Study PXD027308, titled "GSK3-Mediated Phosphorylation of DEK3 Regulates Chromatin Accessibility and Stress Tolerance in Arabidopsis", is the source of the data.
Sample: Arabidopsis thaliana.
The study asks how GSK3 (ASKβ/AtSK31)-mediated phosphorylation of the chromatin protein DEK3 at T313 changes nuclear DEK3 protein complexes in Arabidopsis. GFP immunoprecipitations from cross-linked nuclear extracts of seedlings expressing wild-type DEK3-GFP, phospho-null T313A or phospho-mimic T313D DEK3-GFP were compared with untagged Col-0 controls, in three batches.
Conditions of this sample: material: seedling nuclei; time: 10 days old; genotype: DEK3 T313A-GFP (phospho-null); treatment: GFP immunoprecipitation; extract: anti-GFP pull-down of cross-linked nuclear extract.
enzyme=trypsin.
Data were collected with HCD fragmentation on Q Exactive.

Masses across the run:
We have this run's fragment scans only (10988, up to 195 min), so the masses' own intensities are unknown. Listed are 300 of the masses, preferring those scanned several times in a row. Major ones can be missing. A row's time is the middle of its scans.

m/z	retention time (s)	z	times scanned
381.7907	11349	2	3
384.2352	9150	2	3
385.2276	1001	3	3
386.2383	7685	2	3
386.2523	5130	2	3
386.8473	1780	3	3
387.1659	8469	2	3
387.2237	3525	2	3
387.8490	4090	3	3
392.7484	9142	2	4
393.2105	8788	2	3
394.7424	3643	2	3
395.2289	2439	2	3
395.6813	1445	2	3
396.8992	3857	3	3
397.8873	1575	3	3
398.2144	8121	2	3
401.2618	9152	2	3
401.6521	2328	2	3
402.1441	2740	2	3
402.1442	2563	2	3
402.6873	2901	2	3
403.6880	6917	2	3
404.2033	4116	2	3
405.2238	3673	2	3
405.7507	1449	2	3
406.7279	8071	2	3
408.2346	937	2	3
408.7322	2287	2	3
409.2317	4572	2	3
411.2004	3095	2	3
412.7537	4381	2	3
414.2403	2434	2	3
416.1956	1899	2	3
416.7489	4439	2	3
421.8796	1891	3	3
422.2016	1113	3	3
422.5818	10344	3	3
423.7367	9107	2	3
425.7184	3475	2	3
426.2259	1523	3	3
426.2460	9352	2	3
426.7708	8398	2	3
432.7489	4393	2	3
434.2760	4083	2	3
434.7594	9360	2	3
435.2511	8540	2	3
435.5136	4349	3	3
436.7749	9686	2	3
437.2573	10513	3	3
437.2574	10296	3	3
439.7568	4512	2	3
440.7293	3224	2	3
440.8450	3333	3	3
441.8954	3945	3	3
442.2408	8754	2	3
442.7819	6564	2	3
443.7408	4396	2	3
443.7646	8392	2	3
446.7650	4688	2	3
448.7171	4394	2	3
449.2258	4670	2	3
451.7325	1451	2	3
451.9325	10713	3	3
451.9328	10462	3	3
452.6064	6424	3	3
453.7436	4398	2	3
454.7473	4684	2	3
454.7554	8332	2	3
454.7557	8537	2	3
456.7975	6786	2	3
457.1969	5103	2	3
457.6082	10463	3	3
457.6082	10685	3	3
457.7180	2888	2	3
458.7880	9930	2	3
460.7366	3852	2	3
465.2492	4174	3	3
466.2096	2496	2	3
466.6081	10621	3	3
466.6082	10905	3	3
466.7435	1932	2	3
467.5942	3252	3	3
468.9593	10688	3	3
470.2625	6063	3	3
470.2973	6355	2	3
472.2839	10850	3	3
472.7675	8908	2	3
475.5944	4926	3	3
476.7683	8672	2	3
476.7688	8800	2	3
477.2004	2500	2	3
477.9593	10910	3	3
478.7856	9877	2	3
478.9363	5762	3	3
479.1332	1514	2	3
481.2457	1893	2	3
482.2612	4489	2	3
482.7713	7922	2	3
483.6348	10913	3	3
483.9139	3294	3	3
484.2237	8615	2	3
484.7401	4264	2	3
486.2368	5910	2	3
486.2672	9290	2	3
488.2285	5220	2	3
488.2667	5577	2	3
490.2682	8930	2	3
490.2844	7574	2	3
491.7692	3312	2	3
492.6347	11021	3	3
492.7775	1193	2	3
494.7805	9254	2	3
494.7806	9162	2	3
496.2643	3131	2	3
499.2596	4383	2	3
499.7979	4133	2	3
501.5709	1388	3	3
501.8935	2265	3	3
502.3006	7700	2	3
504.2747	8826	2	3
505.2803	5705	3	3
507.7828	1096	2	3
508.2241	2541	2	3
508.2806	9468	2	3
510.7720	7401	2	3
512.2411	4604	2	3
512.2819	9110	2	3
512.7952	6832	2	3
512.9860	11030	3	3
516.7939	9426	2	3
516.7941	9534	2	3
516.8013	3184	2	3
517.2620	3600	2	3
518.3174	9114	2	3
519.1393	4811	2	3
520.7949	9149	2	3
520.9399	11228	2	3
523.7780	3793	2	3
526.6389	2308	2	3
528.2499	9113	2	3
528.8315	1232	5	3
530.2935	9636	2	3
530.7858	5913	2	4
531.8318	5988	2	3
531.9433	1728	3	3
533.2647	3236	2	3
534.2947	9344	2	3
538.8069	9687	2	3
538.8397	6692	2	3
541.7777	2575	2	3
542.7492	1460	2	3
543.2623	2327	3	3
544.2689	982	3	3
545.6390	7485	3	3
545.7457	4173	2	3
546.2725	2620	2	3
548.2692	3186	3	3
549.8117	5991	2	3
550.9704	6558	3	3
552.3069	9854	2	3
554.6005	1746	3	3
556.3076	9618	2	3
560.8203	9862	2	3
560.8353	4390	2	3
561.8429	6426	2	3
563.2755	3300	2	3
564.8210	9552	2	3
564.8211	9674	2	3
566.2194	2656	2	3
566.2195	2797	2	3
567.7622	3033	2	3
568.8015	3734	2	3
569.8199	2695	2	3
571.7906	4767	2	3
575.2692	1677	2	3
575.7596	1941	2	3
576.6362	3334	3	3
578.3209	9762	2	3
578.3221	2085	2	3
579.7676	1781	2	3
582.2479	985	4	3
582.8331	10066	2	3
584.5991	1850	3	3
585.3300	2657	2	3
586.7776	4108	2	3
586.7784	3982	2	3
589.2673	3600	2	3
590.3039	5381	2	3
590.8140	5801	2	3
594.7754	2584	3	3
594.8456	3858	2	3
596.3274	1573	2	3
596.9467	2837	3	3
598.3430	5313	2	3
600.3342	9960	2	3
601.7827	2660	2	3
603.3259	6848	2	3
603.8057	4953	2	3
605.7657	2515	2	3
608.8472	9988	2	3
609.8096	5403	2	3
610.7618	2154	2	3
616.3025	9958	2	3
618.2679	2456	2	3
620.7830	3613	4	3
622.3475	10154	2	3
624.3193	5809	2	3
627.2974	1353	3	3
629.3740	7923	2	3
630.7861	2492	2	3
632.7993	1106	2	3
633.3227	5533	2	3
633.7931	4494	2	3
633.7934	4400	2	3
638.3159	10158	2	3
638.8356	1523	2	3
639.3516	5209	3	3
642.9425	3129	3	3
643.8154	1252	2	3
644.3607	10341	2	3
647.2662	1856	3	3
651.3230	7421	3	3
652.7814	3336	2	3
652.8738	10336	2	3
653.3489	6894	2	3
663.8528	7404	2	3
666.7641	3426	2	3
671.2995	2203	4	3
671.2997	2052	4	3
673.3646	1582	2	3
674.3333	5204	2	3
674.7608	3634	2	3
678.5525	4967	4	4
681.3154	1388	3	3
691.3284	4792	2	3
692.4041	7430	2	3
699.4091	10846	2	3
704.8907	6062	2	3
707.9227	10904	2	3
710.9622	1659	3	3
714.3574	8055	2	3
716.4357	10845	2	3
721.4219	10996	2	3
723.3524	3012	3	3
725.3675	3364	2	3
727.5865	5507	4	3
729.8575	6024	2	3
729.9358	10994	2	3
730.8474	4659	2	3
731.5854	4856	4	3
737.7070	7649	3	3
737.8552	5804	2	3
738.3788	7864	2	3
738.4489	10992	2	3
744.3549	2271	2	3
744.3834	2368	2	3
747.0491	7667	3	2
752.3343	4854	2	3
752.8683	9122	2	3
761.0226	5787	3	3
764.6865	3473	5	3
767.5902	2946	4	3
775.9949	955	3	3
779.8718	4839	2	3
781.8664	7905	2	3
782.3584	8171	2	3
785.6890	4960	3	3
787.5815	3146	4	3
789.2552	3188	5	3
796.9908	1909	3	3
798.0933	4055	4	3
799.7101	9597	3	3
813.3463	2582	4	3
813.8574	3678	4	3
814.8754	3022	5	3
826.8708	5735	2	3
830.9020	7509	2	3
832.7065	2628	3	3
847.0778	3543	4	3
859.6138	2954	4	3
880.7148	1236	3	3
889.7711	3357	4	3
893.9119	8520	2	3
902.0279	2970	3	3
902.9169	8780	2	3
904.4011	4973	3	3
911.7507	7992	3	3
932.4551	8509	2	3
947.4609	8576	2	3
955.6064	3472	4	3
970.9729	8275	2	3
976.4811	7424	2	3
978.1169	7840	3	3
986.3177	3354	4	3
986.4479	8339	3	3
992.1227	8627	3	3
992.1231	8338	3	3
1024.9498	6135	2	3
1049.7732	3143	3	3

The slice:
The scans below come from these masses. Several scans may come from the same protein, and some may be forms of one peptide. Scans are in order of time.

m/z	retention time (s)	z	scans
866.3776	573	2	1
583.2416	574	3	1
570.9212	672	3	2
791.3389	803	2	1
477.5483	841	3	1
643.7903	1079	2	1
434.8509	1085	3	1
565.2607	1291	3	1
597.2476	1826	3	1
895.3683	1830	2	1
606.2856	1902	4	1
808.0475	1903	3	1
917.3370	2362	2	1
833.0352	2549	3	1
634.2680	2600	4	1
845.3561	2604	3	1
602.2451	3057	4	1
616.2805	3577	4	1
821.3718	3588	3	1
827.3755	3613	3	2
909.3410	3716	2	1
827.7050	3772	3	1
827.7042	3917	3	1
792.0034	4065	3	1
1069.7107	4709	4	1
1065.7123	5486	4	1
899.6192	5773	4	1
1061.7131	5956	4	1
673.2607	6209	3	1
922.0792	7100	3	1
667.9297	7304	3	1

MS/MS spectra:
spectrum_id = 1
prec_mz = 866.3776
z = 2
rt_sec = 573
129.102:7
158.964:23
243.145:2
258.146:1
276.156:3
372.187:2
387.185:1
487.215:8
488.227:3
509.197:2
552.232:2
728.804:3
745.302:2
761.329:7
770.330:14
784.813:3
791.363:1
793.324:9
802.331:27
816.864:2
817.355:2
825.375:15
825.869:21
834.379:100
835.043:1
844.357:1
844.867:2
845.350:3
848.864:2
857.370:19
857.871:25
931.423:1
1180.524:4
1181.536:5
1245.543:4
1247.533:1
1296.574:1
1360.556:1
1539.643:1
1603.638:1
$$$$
Identified fragments:
- 276.156: y(2)
- 552.232: y(4)
- 1245.543: y(10)
- 1360.556: y(11)
- 745.302: y(12)^2
- 1603.638: y(13)
- 802.331: y(13)^2
- 243.145: b(2)
- 372.187: b(3)
- 487.215: b(4)
- 1180.524: b(10)
- 728.804: b(12)^2
- 793.324: b(13)^2
- 129.102: y(1)-H2O
- 258.146: y(2)-H2O
- 387.185: y(3)-H2O
- 791.363: y(6)-NH3
- 1181.536: y(10)-CH4SO
- 1296.574: y(11)-CH4SO
- 1539.643: y(13)-CH4SO
- 770.330: y(13)-CH4SO^2
- 784.813: b(13)-NH3^2
- 834.379: precursor-CH4SO^2
- 857.370: precursor-H2O^2
- 857.871: precursor-NH3^2
Best hit: KNEDNAETQKM(+15.99)EEK + a sodium ion in place of a proton (+21.982 Da) (site open) [high, 90%]

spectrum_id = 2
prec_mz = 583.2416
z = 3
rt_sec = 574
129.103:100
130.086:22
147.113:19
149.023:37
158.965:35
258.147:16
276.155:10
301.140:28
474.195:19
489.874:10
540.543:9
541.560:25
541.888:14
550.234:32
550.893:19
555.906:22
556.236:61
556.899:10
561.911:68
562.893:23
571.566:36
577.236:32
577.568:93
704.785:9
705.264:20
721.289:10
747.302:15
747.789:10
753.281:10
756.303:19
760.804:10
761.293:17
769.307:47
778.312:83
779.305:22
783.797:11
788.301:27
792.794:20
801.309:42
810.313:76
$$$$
Identified fragments:
- 147.113: y(1)
- 276.155: y(2)
- 474.195: y(7)^2
- 810.313: y(13)^2
- 540.543: y(13)^3
- 801.309: b(13)^2
- 129.103: y(1)-H2O
- 130.086: y(1)-NH3
- 258.147: y(2)-H2O
- 778.312: y(13)-CH4SO^2
- 792.794: b(13)-NH3^2
- 561.911: precursor-CH4SO^3
- 577.236: precursor-H2O^3
- 577.568: precursor-NH3^3
Best hit: KNEDNAETQKM(+15.99)EEK plus a calcium ion in place of two protons (+37.947 Da), site not determined [low, 40%]

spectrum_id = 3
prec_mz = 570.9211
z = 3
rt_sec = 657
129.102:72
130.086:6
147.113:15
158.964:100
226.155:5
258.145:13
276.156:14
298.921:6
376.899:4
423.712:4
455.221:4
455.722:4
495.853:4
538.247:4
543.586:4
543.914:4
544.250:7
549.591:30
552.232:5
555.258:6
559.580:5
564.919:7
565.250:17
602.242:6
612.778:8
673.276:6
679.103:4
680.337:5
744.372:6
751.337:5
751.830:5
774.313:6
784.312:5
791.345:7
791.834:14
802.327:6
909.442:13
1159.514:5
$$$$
Compared with scan 1, this peptide measures about 21.00 Da lighter. Recurring here: that scan's y(2) and y(4). Moved by the same mass, divided by the ion's charge: scan 1's b(10) to 1159.514, y(13)^2 to 791.834.
Identified fragments:
- 147.113: y(1)
- 276.156: y(2)
- 552.232: y(4)
- 680.337: y(5)
- 909.442: y(7)
- 455.221: y(7)^2
- 555.258: y(9)^2
- 612.778: y(10)^2
- 791.834: y(13)^2
- 602.242: b(5)
- 673.276: b(6)
- 802.327: b(7)
- 1159.514: b(10)
- 129.102: y(1)-H2O
- 130.086: y(1)-NH3
- 258.145: y(2)-H2O
- 791.345: y(6)-NH3
- 784.312: b(7)-H2O
- 774.313: b(13)-NH3^2
- 549.591: precursor-CH4SO^3
- 564.919: precursor-H2O^3
- 565.250: precursor-NH3^3
- 455.722: y(7)^2 isotope
Best hit: KNEDN(+0.98)AETQKM(+15.99)EEK [high, 90%]; else KN(+0.98)EDNAETQKM(+15.99)EEK [very low, 10%]
These differ only in where the modification sits.

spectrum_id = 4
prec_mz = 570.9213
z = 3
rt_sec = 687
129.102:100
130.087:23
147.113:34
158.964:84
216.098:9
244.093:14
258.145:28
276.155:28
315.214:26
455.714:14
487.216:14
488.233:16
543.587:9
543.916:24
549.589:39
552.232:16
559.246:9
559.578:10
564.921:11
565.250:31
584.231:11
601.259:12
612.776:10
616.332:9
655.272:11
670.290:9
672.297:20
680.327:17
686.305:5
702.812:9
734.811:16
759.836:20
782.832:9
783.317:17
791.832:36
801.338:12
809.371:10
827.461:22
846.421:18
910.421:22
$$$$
Same precursor as scan 3. A modification may sit on another residue here, which would move the fragments between the two sites. Recurring here: scan 3's y(1), y(2), y(4), y(5), y(10)^2 and y(13)^2.
Identified fragments:
- 147.113: y(1)
- 276.155: y(2)
- 552.232: y(4)
- 680.327: y(5)
- 809.371: y(6)
- 910.421: y(7)
- 455.714: y(7)^2
- 612.776: y(10)^2
- 670.290: y(11)^2
- 734.811: y(12)^2
- 791.832: y(13)^2
- 487.216: b(4)
- 601.259: b(5)
- 672.297: b(6)
- 801.338: b(7)
- 782.832: b(13)^2
- 129.102: y(1)-H2O
- 130.087: y(1)-NH3
- 258.145: y(2)-H2O
- 488.233: y(4)-CH4SO
- 616.332: y(5)-CH4SO
- 846.421: y(7)-CH4SO
- 702.812: y(12)-CH4SO^2
- 759.836: y(13)-CH4SO^2
- 584.231: b(5)-NH3
- 655.272: b(6)-NH3
- 549.589: precursor-CH4SO^3
- 564.921: precursor-H2O^3
- 565.250: precursor-NH3^3
- 216.098: NE-CO internal
- 244.093: NE internal
Best hit: KNEDNAETQ(+0.98)KM(+15.99)EEK [very high, 99%]

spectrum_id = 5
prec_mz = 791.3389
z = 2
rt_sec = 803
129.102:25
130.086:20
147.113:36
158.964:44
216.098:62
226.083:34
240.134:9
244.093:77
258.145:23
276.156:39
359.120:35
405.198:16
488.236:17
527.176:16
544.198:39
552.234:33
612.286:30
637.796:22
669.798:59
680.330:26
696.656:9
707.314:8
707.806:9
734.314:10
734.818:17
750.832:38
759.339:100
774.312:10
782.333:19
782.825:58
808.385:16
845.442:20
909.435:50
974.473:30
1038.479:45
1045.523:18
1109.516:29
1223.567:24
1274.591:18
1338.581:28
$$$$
Relative to scan 3, the neutral mass is about 129.08 Da lighter. The peaks in common include scan 3's y(1), y(2), y(4), y(5) and y(7). Shifted by that mass: scan 3's b(6) to 544.198 (b(5) here).
Identified fragments:
- 147.113: y(1)
- 276.156: y(2)
- 405.198: y(3)
- 552.234: y(4)
- 680.330: y(5)
- 808.385: y(6)
- 909.435: y(7)
- 1038.479: y(8)
- 1109.516: y(9)
- 1223.567: y(10)
- 612.286: y(10)^2
- 1338.581: y(11)
- 669.798: y(11)^2
- 734.314: y(12)^2
- 244.093: b(2)
- 359.120: b(3)
- 544.198: b(5)
- 129.102: y(1)-H2O
- 130.086: y(1)-NH3
- 258.145: y(2)-H2O
- 488.236: y(4)-CH4SO
- 845.442: y(7)-CH4SO
- 1045.523: y(9)-CH4SO
- 1274.591: y(11)-CH4SO
- 637.796: y(11)-CH4SO^2
- 226.083: b(2)-H2O
- 527.176: b(5)-NH3
- 216.098: a(2)
- 759.339: precursor-CH4SO^2
- 782.333: precursor-H2O^2
- 782.825: precursor-NH3^2
- 734.818: y(12)^2 isotope
Best hit: NEDNAETQKM(+15.99)EEK [very high, 99%]

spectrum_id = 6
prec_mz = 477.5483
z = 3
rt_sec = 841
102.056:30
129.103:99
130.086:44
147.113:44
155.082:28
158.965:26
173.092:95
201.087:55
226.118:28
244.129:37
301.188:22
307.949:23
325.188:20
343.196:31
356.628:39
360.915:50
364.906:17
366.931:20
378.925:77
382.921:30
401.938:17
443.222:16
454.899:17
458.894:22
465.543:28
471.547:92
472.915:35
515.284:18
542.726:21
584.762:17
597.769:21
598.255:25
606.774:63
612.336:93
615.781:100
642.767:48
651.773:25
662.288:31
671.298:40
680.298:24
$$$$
Identified fragments:
- 147.113: y(1)
- 443.222: y(7)^2
- 615.781: y(10)^2
- 680.298: y(11)^2
- 201.087: b(2)
- 642.767: b(11)^2
- 129.103: y(1)-H2O
- 130.086: y(1)-NH3
- 606.774: y(10)-H2O^2
- 671.298: y(11)-H2O^2
- 173.092: a(2)
- 471.547: precursor-H2O^3
- 102.056: immonium E
Best hit: AETEDKESEVKK and a calcium ion in place of two protons (+37.947 Da), position not fixed by the fragments [low, 40%]

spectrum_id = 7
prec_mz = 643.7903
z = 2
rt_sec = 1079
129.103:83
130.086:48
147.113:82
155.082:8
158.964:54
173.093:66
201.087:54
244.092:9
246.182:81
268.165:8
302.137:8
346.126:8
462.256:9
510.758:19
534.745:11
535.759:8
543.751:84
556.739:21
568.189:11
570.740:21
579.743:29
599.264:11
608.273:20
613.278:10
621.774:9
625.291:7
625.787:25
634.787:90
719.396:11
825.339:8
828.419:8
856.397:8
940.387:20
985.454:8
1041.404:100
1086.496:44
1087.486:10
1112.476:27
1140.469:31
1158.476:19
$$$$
Identified fragments:
- 147.113: y(1)
- 246.182: y(2)
- 462.256: y(4)
- 719.396: y(6)
- 856.397: y(7)
- 985.454: y(8)
- 1086.496: y(9)
- 543.751: y(9)^2
- 608.273: y(10)^2
- 201.087: b(2)
- 302.137: b(3)
- 568.189: b(5)
- 1041.404: b(9)
- 1140.469: b(10)
- 570.740: b(10)^2
- 129.103: y(1)-H2O
- 130.086: y(1)-NH3
- 534.745: y(9)-H2O^2
- 599.264: y(10)-H2O^2
- 173.093: a(2)
- 1112.476: a(10)
- 634.787: precursor-H2O^2
- 346.126: ESE internal
Best hit: AETEDKESEVK, carrying a sodium ion in place of a proton (+21.982 Da) at an undetermined site [high, 90%]

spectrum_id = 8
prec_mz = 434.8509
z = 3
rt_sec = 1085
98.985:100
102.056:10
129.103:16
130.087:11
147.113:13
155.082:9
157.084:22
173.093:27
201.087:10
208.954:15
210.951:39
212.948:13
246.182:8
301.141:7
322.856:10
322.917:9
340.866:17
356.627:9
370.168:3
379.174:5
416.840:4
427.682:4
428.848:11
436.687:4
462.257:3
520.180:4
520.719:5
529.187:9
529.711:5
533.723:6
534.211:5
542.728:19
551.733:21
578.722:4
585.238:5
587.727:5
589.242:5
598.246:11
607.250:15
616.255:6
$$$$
Against scan 7, the neutral mass is about 15.96 Da heavier. Recurring here: scan 7's b(2), y(1), y(2) and y(4). Shifted by that mass, divided by the ion's charge: scan 7's b(10)^2 to 578.722, y(9)^2 to 551.733, y(10)^2 to 616.255.
Identified fragments:
- 147.113: y(1)
- 246.182: y(2)
- 462.257: y(4)
- 436.687: y(7)^2
- 551.733: y(9)^2
- 616.255: y(10)^2
- 201.087: b(2)
- 356.627: b(6)^2
- 529.187: b(9)^2
- 578.722: b(10)^2
- 129.103: y(1)-H2O
- 130.087: y(1)-NH3
- 427.682: y(7)-H2O^2
- 542.728: y(9)-H2O^2
- 607.250: y(10)-H2O^2
- 520.180: b(9)-H2O^2
- 173.093: a(2)
- 428.848: precursor-H2O^3
- 102.056: immonium E
Best hit: AETEDKESEVK + a calcium ion in place of two protons (+37.947 Da) (site open) [high, 90%]

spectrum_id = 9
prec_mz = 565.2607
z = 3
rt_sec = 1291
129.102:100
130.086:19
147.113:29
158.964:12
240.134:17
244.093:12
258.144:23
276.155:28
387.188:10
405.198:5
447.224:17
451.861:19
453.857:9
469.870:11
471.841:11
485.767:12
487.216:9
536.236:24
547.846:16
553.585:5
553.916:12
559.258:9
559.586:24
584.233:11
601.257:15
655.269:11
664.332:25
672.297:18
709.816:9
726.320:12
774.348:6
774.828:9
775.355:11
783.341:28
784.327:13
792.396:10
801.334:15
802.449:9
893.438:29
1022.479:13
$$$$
Relative to scan 3, the neutral mass is about 16.98 Da lighter. Shared peaks include that scan's y(1) and y(2). Shifted by that mass, divided by the ion's charge: that scan's y(13)^2 to 783.341.
Identified fragments:
- 147.113: y(1)
- 276.155: y(2)
- 405.198: y(3)
- 536.236: y(4)
- 664.332: y(5)
- 792.396: y(6)
- 893.438: y(7)
- 447.224: y(7)^2
- 1022.479: y(8)
- 726.320: y(12)^2
- 783.341: y(13)^2
- 487.216: b(4)
- 601.257: b(5)
- 672.297: b(6)
- 801.334: b(7)
- 709.816: b(12)^2
- 129.102: y(1)-H2O
- 130.086: y(1)-NH3
- 258.144: y(2)-H2O
- 387.188: y(3)-H2O
- 775.355: y(6)-NH3
- 774.828: y(13)-NH3^2
- 584.233: b(5)-NH3
- 655.269: b(6)-NH3
- 559.258: precursor-H2O^3
- 559.586: precursor-NH3^3
- 244.093: NE internal
Best hit: KNEDNAETQKMEEK [very high, 99%]

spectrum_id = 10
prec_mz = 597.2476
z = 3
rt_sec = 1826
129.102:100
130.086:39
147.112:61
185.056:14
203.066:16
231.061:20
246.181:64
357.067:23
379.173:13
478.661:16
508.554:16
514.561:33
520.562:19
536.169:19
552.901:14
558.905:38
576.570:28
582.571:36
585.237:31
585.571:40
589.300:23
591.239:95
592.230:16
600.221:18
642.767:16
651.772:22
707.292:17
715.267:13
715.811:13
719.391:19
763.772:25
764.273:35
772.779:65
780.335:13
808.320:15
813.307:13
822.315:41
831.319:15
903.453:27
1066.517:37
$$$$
Against scan 8, the neutral mass is about 487.19 Da heavier. Shared peaks include scan 8's y(1) and y(2). Moved by the same mass, divided by the ion's charge: that scan's b(6)^2 to 600.221 (b(10)^2 here), b(9)^2 to 772.779 (b(13)^2 here), b(10)^2 to 822.315 (b(14)^2 here).
Identified fragments:
- 147.112: y(1)
- 246.181: y(2)
- 719.391: y(6)
- 651.772: y(11)^2
- 715.811: y(12)^2
- 780.335: y(13)^2
- 520.562: y(13)^3
- 558.905: y(14)^3
- 231.061: b(2)
- 478.661: b(8)^2
- 536.169: b(9)^2
- 600.221: b(10)^2
- 772.779: b(13)^2
- 822.315: b(14)^2
- 129.102: y(1)-H2O
- 130.086: y(1)-NH3
- 642.767: y(11)-H2O^2
- 763.772: b(13)-H2O^2
- 764.273: b(13)-NH3^2
- 813.307: b(14)-H2O^2
- 203.066: a(2)
- 591.239: precursor-H2O^3
Best hit: DDEKAETEDKESEVK and a calcium ion in place of two protons (+37.947 Da), position not fixed by the fragments [high, 90%]

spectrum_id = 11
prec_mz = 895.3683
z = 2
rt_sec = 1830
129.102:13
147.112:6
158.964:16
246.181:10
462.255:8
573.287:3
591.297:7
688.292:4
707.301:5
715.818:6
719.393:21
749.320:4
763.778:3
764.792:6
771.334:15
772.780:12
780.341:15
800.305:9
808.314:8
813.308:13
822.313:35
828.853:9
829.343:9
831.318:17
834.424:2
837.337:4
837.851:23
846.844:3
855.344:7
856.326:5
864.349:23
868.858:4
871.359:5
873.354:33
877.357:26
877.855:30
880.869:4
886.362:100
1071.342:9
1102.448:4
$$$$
The same neutral mass as scan 10, in a different charge state and at about the same time. Recurring here: that scan's b(13)^2, b(14)^2, y(1), y(2), y(6), y(12)^2 and y(13)^2.
Identified fragments:
- 147.112: y(1)
- 246.181: y(2)
- 462.255: y(4)
- 591.297: y(5)
- 719.393: y(6)
- 834.424: y(7)
- 1102.448: y(9)
- 715.818: y(12)^2
- 780.341: y(13)^2
- 837.851: y(14)^2
- 1071.342: b(9)
- 772.780: b(13)^2
- 822.313: b(14)^2
- 129.102: y(1)-H2O
- 573.287: y(5)-H2O
- 707.301: y(12)-NH3^2
- 771.334: y(13)-H2O^2
- 828.853: y(14)-H2O^2
- 829.343: y(14)-NH3^2
- 763.778: b(13)-H2O^2
- 813.308: b(14)-H2O^2
- 886.362: precursor-H2O^2
Best hit: DDEKAETEDKESEVK with a calcium ion in place of two protons (+37.947 Da); the site is not settled [high, 90%]

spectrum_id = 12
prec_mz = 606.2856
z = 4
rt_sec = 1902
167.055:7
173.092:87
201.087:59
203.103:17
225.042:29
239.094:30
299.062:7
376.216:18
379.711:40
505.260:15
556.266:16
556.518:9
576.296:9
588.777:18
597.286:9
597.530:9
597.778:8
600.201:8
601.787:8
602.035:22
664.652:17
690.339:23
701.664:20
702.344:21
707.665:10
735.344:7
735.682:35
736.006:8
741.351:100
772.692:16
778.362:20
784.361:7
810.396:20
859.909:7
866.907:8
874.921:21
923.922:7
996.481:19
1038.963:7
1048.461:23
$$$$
Identified fragments:
- 376.216: y(3)
- 505.260: y(4)
- 576.296: y(5)
- 690.339: y(6)
- 1048.461: y(9)
- 588.777: y(10)^2
- 810.396: y(14)^2
- 874.921: y(15)^2
- 996.481: y(17)^2
- 664.652: y(17)^3
- 707.665: y(18)^3
- 741.351: y(19)^3
- 556.266: y(19)^4
- 784.361: y(20)^3
- 201.087: b(2)
- 866.907: b(15)^2
- 923.922: b(16)^2
- 173.092: a(2)
- 601.787: precursor-H2O^4
- 602.035: precursor-NH3^4
- 556.518: y(19)^4 isotope
Best hit: AETEDKESEVKKNEDNAETQK [very high, 99%]

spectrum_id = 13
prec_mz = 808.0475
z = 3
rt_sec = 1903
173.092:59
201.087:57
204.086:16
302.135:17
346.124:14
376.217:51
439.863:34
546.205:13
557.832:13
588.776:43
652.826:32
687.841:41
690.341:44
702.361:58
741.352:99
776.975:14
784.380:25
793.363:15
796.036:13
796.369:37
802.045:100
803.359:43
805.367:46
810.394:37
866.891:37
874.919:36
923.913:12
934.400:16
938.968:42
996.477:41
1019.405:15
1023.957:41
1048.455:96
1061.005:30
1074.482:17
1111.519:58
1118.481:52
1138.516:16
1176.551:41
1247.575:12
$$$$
The same neutral mass as scan 12, at another charge and at about the same time. The peaks in common include scan 12's y(3), y(6), y(9), y(10)^2, y(14)^2, y(15)^2, y(17)^2 and y(19)^3.
Identified fragments:
- 376.217: y(3)
- 690.341: y(6)
- 805.367: y(7)
- 934.400: y(8)
- 1048.455: y(9)
- 1176.551: y(10)
- 588.776: y(10)^2
- 652.826: y(11)^2
- 702.361: y(12)^2
- 810.394: y(14)^2
- 874.919: y(15)^2
- 938.968: y(16)^2
- 996.477: y(17)^2
- 1061.005: y(18)^2
- 1111.519: y(19)^2
- 741.352: y(19)^3
- 201.087: b(2)
- 302.135: b(3)
- 546.205: b(5)
- 1019.405: b(9)
- 1118.481: b(10)
- 687.841: b(12)^2
- 866.891: b(15)^2
- 923.913: b(16)^2
- 1023.957: b(18)^2
- 1074.482: b(19)^2
- 1138.516: b(20)^2
- 173.092: a(2)
- 802.045: precursor-H2O^3
- 346.124: TED internal
Best hit: AETEDKESEVKKNEDNAETQK [very high, 99%]

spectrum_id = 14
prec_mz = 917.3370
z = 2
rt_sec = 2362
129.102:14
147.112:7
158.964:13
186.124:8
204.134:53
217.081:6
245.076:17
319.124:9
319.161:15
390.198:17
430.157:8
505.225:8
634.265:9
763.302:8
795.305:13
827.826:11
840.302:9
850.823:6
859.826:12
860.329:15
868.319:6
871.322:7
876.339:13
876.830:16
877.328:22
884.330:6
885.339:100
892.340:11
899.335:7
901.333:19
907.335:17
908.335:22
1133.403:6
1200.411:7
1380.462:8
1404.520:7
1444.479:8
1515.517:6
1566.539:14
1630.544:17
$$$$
Identified fragments:
- 147.112: y(1)
- 204.134: y(2)
- 319.161: y(3)
- 390.198: y(4)
- 505.225: y(5)
- 634.265: y(6)
- 1404.520: y(13)
- 795.305: y(15)^2
- 859.826: y(16)^2
- 245.076: b(2)
- 430.157: b(4)
- 1200.411: b(11)
- 1444.479: b(13)
- 1515.517: b(14)
- 1630.544: b(15)
- 129.102: y(1)-H2O
- 186.124: y(2)-H2O
- 763.302: y(15)-CH4SO^2
- 827.826: y(16)-CH4SO^2
- 850.823: y(16)-H2O^2
- 1566.539: b(15)-CH4SO
- 217.081: a(2)
- 885.339: precursor-CH4SO^2
- 908.335: precursor-H2O^2
- 860.329: y(16)^2 isotope
Best hit: DEGQAEATNM(+15.99)DEDADGK plus a sodium ion in place of a proton (+21.982 Da), site not determined [high, 90%]

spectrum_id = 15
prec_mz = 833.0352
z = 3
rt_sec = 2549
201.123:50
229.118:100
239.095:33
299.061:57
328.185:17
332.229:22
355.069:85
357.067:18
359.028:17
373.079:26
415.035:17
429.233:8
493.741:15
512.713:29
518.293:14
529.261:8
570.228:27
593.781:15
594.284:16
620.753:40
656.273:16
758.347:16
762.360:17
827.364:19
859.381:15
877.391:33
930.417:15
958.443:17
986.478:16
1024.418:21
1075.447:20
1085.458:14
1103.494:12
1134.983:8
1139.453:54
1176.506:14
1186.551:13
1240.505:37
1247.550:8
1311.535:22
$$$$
Identified fragments:
- 332.229: y(3)
- 518.293: y(5)
- 762.360: y(7)
- 877.391: y(8)
- 1024.418: y(9)
- 512.713: y(9)^2
- 1139.453: y(10)
- 570.228: y(10)^2
- 1240.505: y(11)
- 620.753: y(11)^2
- 1311.535: y(12)
- 656.273: y(12)^2
- 1085.458: y(20)^2
- 1134.983: y(21)^2
- 229.118: b(2)
- 328.185: b(3)
- 429.233: b(4)
- 986.478: b(9)
- 493.741: b(9)^2
- 529.261: b(10)^2
- 1186.551: b(11)
- 593.781: b(11)^2
- 859.381: y(8)-H2O
- 1075.447: y(10)-CH4SO
- 1176.506: y(11)-CH4SO
- 201.123: a(2)
- 827.364: precursor-NH3^3
- 594.284: b(11)^2 isotope
Best hit: VEVTKDEGQAEATN(+0.98)M(+15.99)DEDADGKK [very high, 99%]

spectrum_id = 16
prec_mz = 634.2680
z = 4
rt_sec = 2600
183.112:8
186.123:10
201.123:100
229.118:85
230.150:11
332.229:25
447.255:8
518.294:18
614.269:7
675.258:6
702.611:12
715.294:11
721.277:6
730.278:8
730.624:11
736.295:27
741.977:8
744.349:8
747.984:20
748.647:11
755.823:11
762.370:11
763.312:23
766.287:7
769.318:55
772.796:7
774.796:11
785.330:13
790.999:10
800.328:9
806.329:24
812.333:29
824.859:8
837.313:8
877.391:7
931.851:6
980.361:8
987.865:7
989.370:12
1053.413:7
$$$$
Against scan 15, this peptide measures about 36.96 Da heavier. Shared peaks include scan 15's b(2), y(3), y(5), y(7) and y(8).
Identified fragments:
- 332.229: y(3)
- 447.255: y(4)
- 518.294: y(5)
- 762.370: y(7)
- 877.391: y(8)
- 774.796: y(14)^2
- 931.851: y(17)^2
- 989.370: y(18)^2
- 1053.413: y(19)^2
- 702.611: y(19)^3
- 736.295: y(20)^3
- 769.318: y(21)^3
- 812.333: y(22)^3
- 229.118: b(2)
- 755.823: b(14)^2
- 744.349: y(7)-H2O
- 730.278: y(13)-H2O^2
- 766.287: y(14)-NH3^2
- 980.361: y(18)-H2O^2
- 201.123: a(2)
- 186.123: GK internal
- 230.150: TK internal
Best hit: VEVTKDEGQAEATNM(+15.99)DEDADGKK + a calcium ion in place of two protons (+37.947 Da) (site open) [high, 90%]

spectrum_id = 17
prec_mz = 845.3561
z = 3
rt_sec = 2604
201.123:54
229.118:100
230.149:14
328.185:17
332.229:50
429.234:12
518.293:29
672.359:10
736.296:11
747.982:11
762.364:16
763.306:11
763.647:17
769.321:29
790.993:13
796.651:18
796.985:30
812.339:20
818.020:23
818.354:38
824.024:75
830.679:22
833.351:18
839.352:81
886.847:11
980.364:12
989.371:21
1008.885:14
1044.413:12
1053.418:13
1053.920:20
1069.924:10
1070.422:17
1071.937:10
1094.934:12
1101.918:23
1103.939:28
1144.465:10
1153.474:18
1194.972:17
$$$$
Identified fragments:
- 332.229: y(3)
- 518.293: y(5)
- 762.364: y(7)
- 989.371: y(18)^2
- 1053.418: y(19)^2
- 1103.939: y(20)^2
- 736.296: y(20)^3
- 1153.474: y(21)^2
- 769.321: y(21)^3
- 229.118: b(2)
- 328.185: b(3)
- 429.234: b(4)
- 672.359: b(6)
- 886.847: b(16)^2
- 1008.885: b(18)^2
- 1044.413: b(19)^2
- 1101.918: b(20)^2
- 980.364: y(18)-H2O^2
- 1071.937: y(20)-CH4SO^2
- 1094.934: y(20)-H2O^2
- 1144.465: y(21)-H2O^2
- 201.123: a(2)
- 824.024: precursor-CH4SO^3
- 839.352: precursor-H2O^3
- 230.149: TK internal
- 1053.920: y(19)^2 isotope
Best hit: VEVTKDEGQAEATNM(+15.99)DEDADGKK plus a calcium ion in place of two protons (+37.947 Da), site not determined [low, 40%]

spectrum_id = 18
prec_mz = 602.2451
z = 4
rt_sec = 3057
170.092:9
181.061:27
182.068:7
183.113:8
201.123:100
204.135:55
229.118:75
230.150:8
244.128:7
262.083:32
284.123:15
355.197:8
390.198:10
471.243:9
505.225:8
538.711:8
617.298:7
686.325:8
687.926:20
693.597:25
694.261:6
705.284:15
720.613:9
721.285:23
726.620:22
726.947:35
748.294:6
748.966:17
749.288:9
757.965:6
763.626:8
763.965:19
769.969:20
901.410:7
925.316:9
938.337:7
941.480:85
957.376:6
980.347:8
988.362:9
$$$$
Identified fragments:
- 204.135: y(2)
- 390.198: y(4)
- 505.225: y(5)
- 749.288: y(7)
- 925.316: y(17)^2
- 693.597: y(19)^3
- 726.620: y(20)^3
- 229.118: b(2)
- 201.123: a(2)
- 230.150: TK internal
- 262.083: NM(+15.99) internal
Best hit: VEVTKDEGQAEATNM(+15.99)DEDADGK with a calcium ion in place of two protons (+37.947 Da); the site is not settled [low, 40%]

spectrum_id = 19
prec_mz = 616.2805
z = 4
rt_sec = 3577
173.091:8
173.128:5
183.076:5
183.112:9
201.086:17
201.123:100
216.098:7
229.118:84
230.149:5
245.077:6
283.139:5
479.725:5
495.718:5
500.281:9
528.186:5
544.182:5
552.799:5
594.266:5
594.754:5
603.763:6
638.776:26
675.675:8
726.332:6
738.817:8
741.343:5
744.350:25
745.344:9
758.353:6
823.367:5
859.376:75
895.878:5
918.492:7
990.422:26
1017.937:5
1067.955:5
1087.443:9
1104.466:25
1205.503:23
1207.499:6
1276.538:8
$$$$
Against scan 15, this peptide measures about 34.99 Da lighter. Recurring here: scan 15's b(2). Moved by the same mass, divided by the ion's charge: that scan's y(10) to 1104.466, y(11) to 1205.503, y(12) to 1276.538, y(12)^2 to 638.776, y(20)^2 to 1067.955.
Identified fragments:
- 500.281: y(5)
- 744.350: y(7)
- 859.376: y(8)
- 990.422: y(9)
- 495.718: y(9)^2
- 1104.466: y(10)
- 1205.503: y(11)
- 1276.538: y(12)
- 638.776: y(12)^2
- 738.817: y(14)^2
- 895.878: y(17)^2
- 1067.955: y(20)^2
- 745.344: y(21)^3
- 229.118: b(2)
- 726.332: y(7)-H2O
- 1087.443: y(10)-NH3
- 594.754: y(11)-NH3^2
- 201.123: a(2)
- 173.091: AT internal
- 183.076: AE-H2O internal
- 201.086: AE internal
- 216.098: TN internal
- 230.149: TK internal
- 245.077: DE internal
- 283.139: D(-18.01)GK internal
Best hit: VEVTKDEGQAEATNMDEDAD(-18.01)GKK [moderate, 75%]; else VEVTKDEGQAEATNMDED(-18.01)ADGKK [very low, 10%]
These differ only in where the modification sits.

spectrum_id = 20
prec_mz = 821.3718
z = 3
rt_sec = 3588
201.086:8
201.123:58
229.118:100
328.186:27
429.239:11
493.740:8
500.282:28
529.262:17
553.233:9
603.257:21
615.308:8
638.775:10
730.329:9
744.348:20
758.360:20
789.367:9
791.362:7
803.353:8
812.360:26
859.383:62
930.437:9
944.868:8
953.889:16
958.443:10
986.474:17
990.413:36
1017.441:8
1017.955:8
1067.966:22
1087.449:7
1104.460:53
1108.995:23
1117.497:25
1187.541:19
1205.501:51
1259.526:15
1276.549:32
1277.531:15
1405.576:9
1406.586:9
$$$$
Against scan 15, the neutral mass is about 34.99 Da lighter. The peaks in common include scan 15's b(2), b(3), b(4), b(9), b(9)^2 and b(10)^2. Shifted by that mass, divided by the ion's charge: that scan's y(10) to 1104.460, y(11) to 1205.501, y(11)^2 to 603.257, y(12) to 1276.549, y(12)^2 to 638.775.
Identified fragments:
- 500.282: y(5)
- 615.308: y(6)
- 744.348: y(7)
- 859.383: y(8)
- 990.413: y(9)
- 1104.460: y(10)
- 1205.501: y(11)
- 603.257: y(11)^2
- 1276.549: y(12)
- 638.775: y(12)^2
- 1405.576: y(13)
- 1067.966: y(20)^2
- 1117.497: y(21)^2
- 229.118: b(2)
- 328.186: b(3)
- 429.239: b(4)
- 986.474: b(9)
- 493.740: b(9)^2
- 529.262: b(10)^2
- 1017.441: b(19)^2
- 1087.449: y(10)-NH3
- 1259.526: y(12)-NH3
- 944.868: y(18)-NH3^2
- 1108.995: y(21)-NH3^2
- 201.123: a(2)
- 201.086: AE internal
- 1406.586: y(13) isotope
Best hit: VEVTKDEGQAEATNMDEDAD(-18.01)GKK [moderate, 80%]

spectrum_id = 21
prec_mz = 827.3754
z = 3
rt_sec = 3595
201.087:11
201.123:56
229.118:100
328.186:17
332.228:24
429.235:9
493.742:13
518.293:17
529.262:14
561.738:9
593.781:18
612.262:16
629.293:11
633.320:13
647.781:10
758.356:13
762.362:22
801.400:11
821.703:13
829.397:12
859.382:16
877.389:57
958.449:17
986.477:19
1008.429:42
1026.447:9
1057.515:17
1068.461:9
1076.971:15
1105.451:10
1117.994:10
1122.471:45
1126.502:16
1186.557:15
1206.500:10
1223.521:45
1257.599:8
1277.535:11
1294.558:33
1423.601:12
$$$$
Compared with scan 15, the neutral mass is about 16.98 Da lighter. Recurring here: scan 15's b(9)^2, b(10)^2, b(11), b(11)^2, y(3), y(5), y(7) and y(8). Shifted by that mass, divided by the ion's charge: scan 15's y(10) to 1122.471, y(10)^2 to 561.738, y(11) to 1223.521, y(11)^2 to 612.262, y(12) to 1294.558.
Identified fragments:
- 332.228: y(3)
- 518.293: y(5)
- 633.320: y(6)
- 762.362: y(7)
- 877.389: y(8)
- 1008.429: y(9)
- 1122.471: y(10)
- 561.738: y(10)^2
- 1223.521: y(11)
- 612.262: y(11)^2
- 1294.558: y(12)
- 647.781: y(12)^2
- 1423.601: y(13)
- 1026.447: y(19)^2
- 1076.971: y(20)^2
- 1126.502: y(21)^2
- 229.118: b(2)
- 328.186: b(3)
- 429.235: b(4)
- 801.400: b(7)
- 986.477: b(9)
- 493.742: b(9)^2
- 1057.515: b(10)
- 529.262: b(10)^2
- 1186.557: b(11)
- 593.781: b(11)^2
- 1257.599: b(12)
- 859.382: y(8)-H2O
- 1105.451: y(10)-NH3
- 1206.500: y(11)-NH3
- 1277.535: y(12)-NH3
- 1068.461: y(20)-NH3^2
- 1117.994: y(21)-NH3^2
- 201.123: a(2)
- 821.703: precursor-NH3^3
- 201.087: AE internal
Best hit: VEVTKDEGQAEATNMDEDADGKK [very high, 99%]

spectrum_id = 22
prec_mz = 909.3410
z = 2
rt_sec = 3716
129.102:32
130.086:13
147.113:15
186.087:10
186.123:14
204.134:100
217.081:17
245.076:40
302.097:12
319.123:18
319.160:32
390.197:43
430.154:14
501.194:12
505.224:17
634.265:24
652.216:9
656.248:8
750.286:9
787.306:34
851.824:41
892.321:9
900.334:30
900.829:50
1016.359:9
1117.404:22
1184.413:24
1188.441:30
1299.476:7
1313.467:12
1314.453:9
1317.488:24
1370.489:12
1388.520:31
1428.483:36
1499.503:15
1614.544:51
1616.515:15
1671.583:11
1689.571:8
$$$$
Compared with scan 14, this peptide measures about 15.99 Da lighter. Recurring here: scan 14's b(2), b(4), y(1), y(2), y(3), y(4), y(5) and y(6). Moved by the same mass: that scan's b(11) to 1184.413, b(13) to 1428.483, b(14) to 1499.503, b(15) to 1614.544, y(13) to 1388.520.
Identified fragments:
- 147.113: y(1)
- 204.134: y(2)
- 319.160: y(3)
- 390.197: y(4)
- 505.224: y(5)
- 634.265: y(6)
- 1016.359: y(9)
- 1117.404: y(10)
- 1188.441: y(11)
- 1317.488: y(12)
- 1388.520: y(13)
- 787.306: y(15)^2
- 851.824: y(16)^2
- 245.076: b(2)
- 302.097: b(3)
- 430.154: b(4)
- 501.194: b(5)
- 1184.413: b(11)
- 1428.483: b(13)
- 1499.503: b(14)
- 1614.544: b(15)
- 129.102: y(1)-H2O
- 130.086: y(1)-NH3
- 186.123: y(2)-H2O
- 1299.476: y(12)-H2O
- 750.286: y(14)-NH3^2
- 217.081: a(2)
- 900.334: precursor-H2O^2
- 900.829: precursor-NH3^2
- 186.087: GQ internal
Best hit: DEGQAEATNMDEDADGK + a sodium ion in place of a proton (+21.982 Da) (site open) [high, 90%]

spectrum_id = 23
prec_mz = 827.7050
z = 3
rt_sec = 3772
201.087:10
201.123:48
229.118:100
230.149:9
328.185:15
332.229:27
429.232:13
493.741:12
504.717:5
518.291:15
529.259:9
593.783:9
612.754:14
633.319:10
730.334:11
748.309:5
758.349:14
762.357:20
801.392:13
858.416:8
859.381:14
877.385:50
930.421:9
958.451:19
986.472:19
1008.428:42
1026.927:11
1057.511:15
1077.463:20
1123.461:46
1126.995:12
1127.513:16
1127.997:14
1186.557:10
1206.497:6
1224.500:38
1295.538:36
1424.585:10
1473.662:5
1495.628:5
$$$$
Relative to scan 21, this peptide measures about 0.99 Da heavier. Shared peaks include that scan's b(11), b(11)^2, y(3), y(5), y(6), y(7), y(8) and y(9). Shifted by that mass, divided by the ion's charge: scan 21's y(10) to 1123.461, y(11) to 1224.500, y(11)^2 to 612.754, y(12) to 1295.538, y(13) to 1424.585.
Identified fragments:
- 332.229: y(3)
- 518.291: y(5)
- 633.319: y(6)
- 762.357: y(7)
- 877.385: y(8)
- 1008.428: y(9)
- 504.717: y(9)^2
- 1123.461: y(10)
- 1224.500: y(11)
- 612.754: y(11)^2
- 1295.538: y(12)
- 1424.585: y(13)
- 1495.628: y(14)
- 748.309: y(14)^2
- 1026.927: y(19)^2
- 1077.463: y(20)^2
- 1126.995: y(21)^2
- 229.118: b(2)
- 328.185: b(3)
- 429.232: b(4)
- 801.392: b(7)
- 858.416: b(8)
- 986.472: b(9)
- 493.741: b(9)^2
- 1057.511: b(10)
- 529.259: b(10)^2
- 1186.557: b(11)
- 593.783: b(11)^2
- 1473.662: b(14)
- 859.381: y(8)-H2O
- 1206.497: y(11)-H2O
- 201.123: a(2)
- 201.087: AE internal
- 230.149: TK internal
Best hit: VEVTKDEGQAEATN(+0.98)MDEDADGKK [very high, 99%]

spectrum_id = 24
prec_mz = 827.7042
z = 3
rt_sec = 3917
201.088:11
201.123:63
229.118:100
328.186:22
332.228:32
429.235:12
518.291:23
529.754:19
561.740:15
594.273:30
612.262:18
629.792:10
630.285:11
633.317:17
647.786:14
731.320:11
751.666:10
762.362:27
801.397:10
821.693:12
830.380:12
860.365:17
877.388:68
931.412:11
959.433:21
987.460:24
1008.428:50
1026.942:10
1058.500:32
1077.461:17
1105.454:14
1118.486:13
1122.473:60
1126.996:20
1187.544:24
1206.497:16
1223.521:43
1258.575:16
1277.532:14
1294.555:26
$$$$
Same precursor as scan 23, but 2 min later. A modification may sit on another residue here, which would move the fragments between the two sites. Recurring here: scan 23's y(5), y(6), y(7), y(8), y(9), y(19)^2, y(20)^2 and y(21)^2.
Identified fragments:
- 332.228: y(3)
- 518.291: y(5)
- 633.317: y(6)
- 762.362: y(7)
- 877.388: y(8)
- 1008.428: y(9)
- 1122.473: y(10)
- 561.740: y(10)^2
- 1223.521: y(11)
- 612.262: y(11)^2
- 1294.555: y(12)
- 647.786: y(12)^2
- 1026.942: y(19)^2
- 1077.461: y(20)^2
- 1126.996: y(21)^2
- 751.666: y(21)^3
- 229.118: b(2)
- 328.186: b(3)
- 429.235: b(4)
- 801.397: b(7)
- 987.460: b(9)
- 1058.500: b(10)
- 529.754: b(10)^2
- 1187.544: b(11)
- 594.273: b(11)^2
- 1258.575: b(12)
- 629.792: b(12)^2
- 860.365: b(16)^2
- 1105.454: y(10)-NH3
- 1206.497: y(11)-NH3
- 1277.532: y(12)-NH3
- 1118.486: y(21)-NH3^2
- 201.123: a(2)
- 821.693: precursor-H2O^3
- 201.088: Q(+0.98)A internal
Best hit: VEVTKDEGQ(+0.98)AEATNMDEDADGKK [high, 95%]

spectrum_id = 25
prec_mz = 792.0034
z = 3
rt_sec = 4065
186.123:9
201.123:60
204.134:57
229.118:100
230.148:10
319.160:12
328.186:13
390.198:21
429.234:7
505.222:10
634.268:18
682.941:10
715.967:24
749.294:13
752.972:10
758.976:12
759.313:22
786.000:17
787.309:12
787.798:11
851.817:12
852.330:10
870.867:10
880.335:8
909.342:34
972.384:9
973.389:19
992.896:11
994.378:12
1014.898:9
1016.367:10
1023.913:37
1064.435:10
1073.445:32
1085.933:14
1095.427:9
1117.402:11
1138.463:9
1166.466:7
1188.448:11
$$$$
Compared with scan 22, this peptide measures about 556.32 Da heavier. Recurring here: that scan's y(2), y(3), y(4), y(5), y(6), y(15)^2 and y(16)^2.
Identified fragments:
- 204.134: y(2)
- 319.160: y(3)
- 390.198: y(4)
- 505.222: y(5)
- 634.268: y(6)
- 749.294: y(7)
- 880.335: y(8)
- 994.378: y(9)
- 1095.427: y(10)
- 1166.466: y(11)
- 787.309: y(15)^2
- 851.817: y(16)^2
- 909.342: y(17)^2
- 973.389: y(18)^2
- 1023.913: y(19)^2
- 682.941: y(19)^3
- 1073.445: y(20)^2
- 715.967: y(20)^3
- 758.976: y(21)^3
- 229.118: b(2)
- 328.186: b(3)
- 429.234: b(4)
- 870.867: b(16)^2
- 992.896: b(18)^2
- 1085.933: b(20)^2
- 186.123: y(2)-H2O
- 1014.898: y(19)-H2O^2
- 1064.435: y(20)-H2O^2
- 201.123: a(2)
- 786.000: precursor-H2O^3
- 230.148: TK internal
- 759.313: y(21)^3 isotope
Best hit: VEVTKDEGQAEATNMDEDADGK with a sodium ion in place of a proton (+21.982 Da) (unlocalised) [high, 90%]

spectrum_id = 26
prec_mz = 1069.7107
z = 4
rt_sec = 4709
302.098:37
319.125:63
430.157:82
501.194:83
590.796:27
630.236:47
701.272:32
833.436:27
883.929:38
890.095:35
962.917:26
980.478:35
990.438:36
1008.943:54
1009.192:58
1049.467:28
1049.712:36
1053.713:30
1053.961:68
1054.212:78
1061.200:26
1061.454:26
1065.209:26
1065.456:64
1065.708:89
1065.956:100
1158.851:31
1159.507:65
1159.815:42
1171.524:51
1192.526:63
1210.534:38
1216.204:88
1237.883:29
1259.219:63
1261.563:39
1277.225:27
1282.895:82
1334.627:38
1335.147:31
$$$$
Compared with scan 22, the neutral mass is about 2458.15 Da heavier. The peaks in common include that scan's b(3), b(4) and b(5).
Identified fragments:
- 833.436: y(7)
- 980.478: y(8)
- 590.796: y(10)^2
- 883.929: y(16)^2
- 1049.467: y(19)^2
- 1334.627: y(24)^2
- 890.095: y(24)^3
- 990.438: y(27)^3
- 1158.851: y(31)^3
- 1192.526: y(32)^3
- 1216.204: y(33)^3
- 1259.219: y(34)^3
- 1282.895: y(35)^3
- 302.098: b(3)
- 430.157: b(4)
- 501.194: b(5)
- 630.236: b(6)
- 701.272: b(7)
- 1053.713: precursor-CH4SO^4
- 1065.209: precursor-H2O^4
- 1065.456: precursor-NH3^4
- 1053.961: precursor-CH4SO^4 isotope
- 1054.212: precursor-CH4SO^4 2nd isotope
- 1065.708: precursor-NH3^4 isotope
- 1065.956: precursor-NH3^4 2nd isotope
Best hit: DEGQAEATNM(+15.99)DEDADGKKEQTDDGVSVEDTVM(+15.99)KENVESK [high, 90%]

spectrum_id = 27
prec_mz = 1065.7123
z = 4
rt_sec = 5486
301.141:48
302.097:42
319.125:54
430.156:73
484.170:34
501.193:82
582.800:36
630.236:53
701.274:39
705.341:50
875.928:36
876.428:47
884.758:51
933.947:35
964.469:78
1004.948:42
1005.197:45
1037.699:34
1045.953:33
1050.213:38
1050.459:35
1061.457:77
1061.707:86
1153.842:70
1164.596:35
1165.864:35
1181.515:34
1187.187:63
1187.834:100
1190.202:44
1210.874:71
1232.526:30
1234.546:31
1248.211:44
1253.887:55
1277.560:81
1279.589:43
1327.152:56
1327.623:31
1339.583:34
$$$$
Against scan 26, the neutral mass is about 15.99 Da lighter. Shared peaks include that scan's b(3), b(4), b(5), b(6) and b(7). Shifted by that mass, divided by the ion's charge: that scan's y(8) to 964.469, y(10)^2 to 582.800, y(16)^2 to 875.928, y(24)^3 to 884.758, y(32)^3 to 1187.187.
Identified fragments:
- 705.341: y(6)
- 964.469: y(8)
- 1164.596: y(10)
- 582.800: y(10)^2
- 875.928: y(16)^2
- 884.758: y(24)^3
- 1187.187: y(32)^3
- 1210.874: y(33)^3
- 1253.887: y(34)^3
- 1277.560: y(35)^3
- 302.097: b(3)
- 430.156: b(4)
- 501.193: b(5)
- 630.236: b(6)
- 701.274: b(7)
- 484.170: b(5)-NH3
- 1061.457: precursor-NH3^4
- 876.428: y(16)^2 isotope
- 1061.707: precursor-NH3^4 isotope
Best hit: DEGQAEATNM(+15.99)DEDADGKKEQTDDGVSVEDTVMKENVESK [high, 90%]

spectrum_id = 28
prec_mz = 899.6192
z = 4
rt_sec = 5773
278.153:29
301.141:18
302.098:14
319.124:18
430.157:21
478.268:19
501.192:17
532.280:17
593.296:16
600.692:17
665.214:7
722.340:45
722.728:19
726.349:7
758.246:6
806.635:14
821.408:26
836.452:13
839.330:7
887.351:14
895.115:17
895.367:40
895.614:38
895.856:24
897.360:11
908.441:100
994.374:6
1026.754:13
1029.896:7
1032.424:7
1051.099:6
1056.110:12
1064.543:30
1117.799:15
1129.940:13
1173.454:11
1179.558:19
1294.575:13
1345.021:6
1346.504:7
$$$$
Identified fragments:
- 278.153: y(2)
- 478.268: y(4)
- 593.296: y(5)
- 722.340: y(6)
- 821.408: y(7)
- 908.441: y(8)
- 1064.543: y(10)
- 1179.558: y(11)
- 1294.575: y(12)
- 1032.424: y(28)^3
- 1056.110: y(29)^3
- 1117.799: y(31)^3
- 302.098: b(3)
- 430.157: b(4)
- 501.192: b(5)
- 895.115: precursor-H2O^4
- 895.367: precursor-NH3^4
- 895.614: precursor-NH3^4 isotope
Best hit: DEGQAEATNMDEDADGKKEQTDDGVSVEDTVMK + a potassium ion in place of a proton (+37.956 Da) (site open) [low, 40%]

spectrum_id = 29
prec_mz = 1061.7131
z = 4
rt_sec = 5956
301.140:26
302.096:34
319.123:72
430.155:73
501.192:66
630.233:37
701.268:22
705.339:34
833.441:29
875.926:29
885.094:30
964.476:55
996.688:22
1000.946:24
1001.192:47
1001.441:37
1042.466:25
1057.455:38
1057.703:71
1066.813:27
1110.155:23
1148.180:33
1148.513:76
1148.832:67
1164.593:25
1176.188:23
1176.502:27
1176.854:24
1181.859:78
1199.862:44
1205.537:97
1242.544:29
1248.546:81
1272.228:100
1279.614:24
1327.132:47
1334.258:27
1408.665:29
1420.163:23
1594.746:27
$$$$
Against scan 27, the neutral mass is about 16.00 Da lighter. Recurring here: scan 27's b(4), b(5), b(6), b(7), y(6), y(8), y(10) and y(16)^2. Shifted by that mass, divided by the ion's charge: that scan's y(32)^3 to 1181.859, y(33)^3 to 1205.537, y(34)^3 to 1248.546, y(35)^3 to 1272.228.
Identified fragments:
- 705.339: y(6)
- 833.441: y(7)
- 964.476: y(8)
- 1164.593: y(10)
- 1279.614: y(11)
- 1408.665: y(12)
- 1594.746: y(14)
- 875.926: y(16)^2
- 1110.155: y(30)^3
- 1148.180: y(31)^3
- 1181.859: y(32)^3
- 1205.537: y(33)^3
- 1248.546: y(34)^3
- 1272.228: y(35)^3
- 302.096: b(3)
- 430.155: b(4)
- 501.192: b(5)
- 630.233: b(6)
- 701.268: b(7)
- 1057.455: precursor-NH3^4
- 1057.703: precursor-NH3^4 isotope
- 1148.513: y(31)^3 isotope
Best hit: DEGQAEATNMDEDADGKKEQTDDGVSVEDTVMKENVESK [high, 90%]

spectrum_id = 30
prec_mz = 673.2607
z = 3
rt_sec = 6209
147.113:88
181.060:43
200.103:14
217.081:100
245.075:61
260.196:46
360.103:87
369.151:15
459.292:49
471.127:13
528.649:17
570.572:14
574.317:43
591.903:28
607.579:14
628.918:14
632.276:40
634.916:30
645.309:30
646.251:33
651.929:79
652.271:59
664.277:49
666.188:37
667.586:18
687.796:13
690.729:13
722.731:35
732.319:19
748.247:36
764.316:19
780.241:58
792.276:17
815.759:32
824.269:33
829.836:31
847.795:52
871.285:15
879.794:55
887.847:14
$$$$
Identified fragments:
- 147.113: y(1)
- 260.196: y(2)
- 459.292: y(4)
- 574.317: y(5)
- 664.277: y(11)^2
- 764.316: y(13)^2
- 829.836: y(14)^2
- 591.903: y(15)^3
- 634.916: y(16)^3
- 245.075: b(2)
- 360.103: b(3)
- 632.276: y(11)-CH4SO^2
- 732.319: y(13)-CH4SO^2
- 217.081: a(2)
- 651.929: precursor-CH4SO^3
- 667.586: precursor-NH3^3
- 200.103: AQ internal
Best hit: DEDMAEPDNM(+15.99)EIDAQIK plus a calcium ion in place of two protons (+37.947 Da), site not determined [high, 90%]

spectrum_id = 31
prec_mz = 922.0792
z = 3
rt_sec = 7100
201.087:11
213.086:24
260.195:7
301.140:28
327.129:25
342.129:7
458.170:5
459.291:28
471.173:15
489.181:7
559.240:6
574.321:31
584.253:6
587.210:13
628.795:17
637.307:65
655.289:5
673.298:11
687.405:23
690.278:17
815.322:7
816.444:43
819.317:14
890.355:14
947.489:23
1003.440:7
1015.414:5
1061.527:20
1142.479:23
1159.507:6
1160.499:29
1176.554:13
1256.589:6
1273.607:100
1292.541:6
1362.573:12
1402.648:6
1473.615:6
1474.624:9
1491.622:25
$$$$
Compared with scan 30, this peptide measures about 746.46 Da heavier. The peaks in common include scan 30's y(2), y(4) and y(5).
Identified fragments:
- 260.195: y(2)
- 459.291: y(4)
- 574.321: y(5)
- 687.405: y(6)
- 816.444: y(7)
- 947.489: y(8)
- 1061.527: y(9)
- 1176.554: y(10)
- 1273.607: y(11)
- 637.307: y(11)^2
- 1402.648: y(12)
- 489.181: b(4)
- 673.298: b(6)
- 1160.499: b(10)
- 1362.573: b(12)
- 1491.622: b(13)
- 1256.589: y(11)-NH3
- 628.795: y(11)-NH3^2
- 213.086: b(2)-H2O
- 342.129: b(3)-H2O
- 471.173: b(4)-H2O
- 584.253: b(5)-H2O
- 655.289: b(6)-H2O
- 1142.479: b(10)-H2O
- 1473.615: b(13)-H2O
- 201.087: AE internal
- 327.129: PDN internal
- 458.170: PDNM internal
- 587.210: PDNME internal
- 1474.624: b(13)-H2O isotope
Best hit: ETQ(+0.98)ELAKDEDMAEPDNMEIDAQIK [very high, 98%]

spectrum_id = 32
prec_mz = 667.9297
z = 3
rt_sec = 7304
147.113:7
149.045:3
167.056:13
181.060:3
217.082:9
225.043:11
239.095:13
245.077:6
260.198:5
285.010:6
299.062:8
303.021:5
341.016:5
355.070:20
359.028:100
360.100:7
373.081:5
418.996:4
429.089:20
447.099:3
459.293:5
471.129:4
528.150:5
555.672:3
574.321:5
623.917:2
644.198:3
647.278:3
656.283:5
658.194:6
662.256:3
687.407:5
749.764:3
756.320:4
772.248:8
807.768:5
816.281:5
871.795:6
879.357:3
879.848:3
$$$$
Relative to scan 30, this peptide measures about 15.99 Da lighter. Recurring here: scan 30's b(2), b(3), y(1), y(2), y(4) and y(5). Moved by the same mass, divided by the ion's charge: that scan's y(13)^2 to 756.320.
Identified fragments:
- 147.113: y(1)
- 260.198: y(2)
- 459.293: y(4)
- 574.321: y(5)
- 687.407: y(6)
- 756.320: y(13)^2
- 879.357: y(15)^2
- 245.077: b(2)
- 360.100: b(3)
- 217.082: a(2)
- 662.256: precursor-NH3^3
Best hit: DEDMAEPDNMEIDAQIK, carrying a calcium ion in place of two protons (+37.947 Da) at an undetermined site [high, 90%]

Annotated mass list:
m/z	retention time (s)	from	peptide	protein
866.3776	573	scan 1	KNEDNAETQKM(+15.99)EEK, carrying a sodium ion in place of a proton (+21.982 Da) at an undetermined site	DEK3
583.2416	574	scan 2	KNEDNAETQKM(+15.99)EEK with a calcium ion in place of two protons (+37.947 Da) (unlocalised) (only a guess)	DEK3, if the peptide is right
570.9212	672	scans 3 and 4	KNEDNAETQ(+0.98)KM(+15.99)EEK	DEK3
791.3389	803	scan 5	NEDNAETQKM(+15.99)EEK	DEK3
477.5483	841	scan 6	AETEDKESEVKK with a calcium ion in place of two protons (+37.947 Da); the site is not settled (only a guess)	DEK3, if the peptide is right
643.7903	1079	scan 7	AETEDKESEVK, carrying a sodium ion in place of a proton (+21.982 Da) at an undetermined site	DEK3
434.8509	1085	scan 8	AETEDKESEVK with a calcium ion in place of two protons (+37.947 Da) (unlocalised)	DEK3
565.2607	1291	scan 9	KNEDNAETQKMEEK	DEK3
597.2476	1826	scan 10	DDEKAETEDKESEVK with a calcium ion in place of two protons (+37.947 Da) (unlocalised)	DEK3
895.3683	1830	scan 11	DDEKAETEDKESEVK + a calcium ion in place of two protons (+37.947 Da) (site open)	DEK3
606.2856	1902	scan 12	AETEDKESEVKKNEDNAETQK	DEK3
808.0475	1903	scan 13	AETEDKESEVKKNEDNAETQK	DEK3
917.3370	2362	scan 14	DEGQAEATNM(+15.99)DEDADGK with a sodium ion in place of a proton (+21.982 Da); the site is not settled	DEK3
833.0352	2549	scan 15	VEVTKDEGQAEATN(+0.98)M(+15.99)DEDADGKK	DEK3
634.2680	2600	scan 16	VEVTKDEGQAEATNM(+15.99)DEDADGKK + a calcium ion in place of two protons (+37.947 Da) (site open)	DEK3
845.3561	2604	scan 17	VEVTKDEGQAEATNM(+15.99)DEDADGKK with a calcium ion in place of two protons (+37.947 Da); the site is not settled (only a guess)	DEK3, if the peptide is right
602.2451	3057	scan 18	VEVTKDEGQAEATNM(+15.99)DEDADGK with a calcium ion in place of two protons (+37.947 Da); the site is not settled (only a guess)	DEK3, if the peptide is right
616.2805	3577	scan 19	VEVTKDEGQAEATNMDEDAD(-18.01)GKK (site uncertain)	DEK3
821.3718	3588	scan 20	VEVTKDEGQAEATNMDEDAD(-18.01)GKK (uncertain)	DEK3, if the peptide is right
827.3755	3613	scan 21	VEVTKDEGQAEATNMDEDADGKK	DEK3
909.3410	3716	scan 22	DEGQAEATNMDEDADGK + a sodium ion in place of a proton (+21.982 Da) (site open)	DEK3
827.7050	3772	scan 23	VEVTKDEGQAEATN(+0.98)MDEDADGKK	DEK3
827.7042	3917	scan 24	VEVTKDEGQ(+0.98)AEATNMDEDADGKK	DEK3
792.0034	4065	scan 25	VEVTKDEGQAEATNMDEDADGK with a sodium ion in place of a proton (+21.982 Da) (unlocalised)	DEK3
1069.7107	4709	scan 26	DEGQAEATNM(+15.99)DEDADGKKEQTDDGVSVEDTVM(+15.99)KENVESK	DEK3
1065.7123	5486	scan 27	DEGQAEATNM(+15.99)DEDADGKKEQTDDGVSVEDTVMKENVESK	DEK3
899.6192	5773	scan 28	DEGQAEATNMDEDADGKKEQTDDGVSVEDTVMK plus a potassium ion in place of a proton (+37.956 Da), site not determined (only a guess)	DEK3, if the peptide is right
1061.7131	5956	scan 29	DEGQAEATNMDEDADGKKEQTDDGVSVEDTVMKENVESK	DEK3
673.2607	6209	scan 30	DEDMAEPDNM(+15.99)EIDAQIK, carrying a calcium ion in place of two protons (+37.947 Da) at an undetermined site	DEK3
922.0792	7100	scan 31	ETQ(+0.98)ELAKDEDMAEPDNMEIDAQIK	DEK3
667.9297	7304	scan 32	DEDMAEPDNMEIDAQIK and a calcium ion in place of two protons (+37.947 Da), position not fixed by the fragments	DEK3

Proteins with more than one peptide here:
- Scans 1, 3, 4, 5, 7, 8, 9, 10, 11, 12, 13, 14, 15, 16, 19, 21, 22, 23, 24, 25, 26, 27, 29, 30, 31 and 32: 11 peptides of DEK domain-containing chromatin-associated protein 3 (DEK3, Q9SUA1). These scans cover residues 36-59 and 61-133 of its 763 residues. Scans 2, 6, 17, 18, 20 and 28 may belong here too.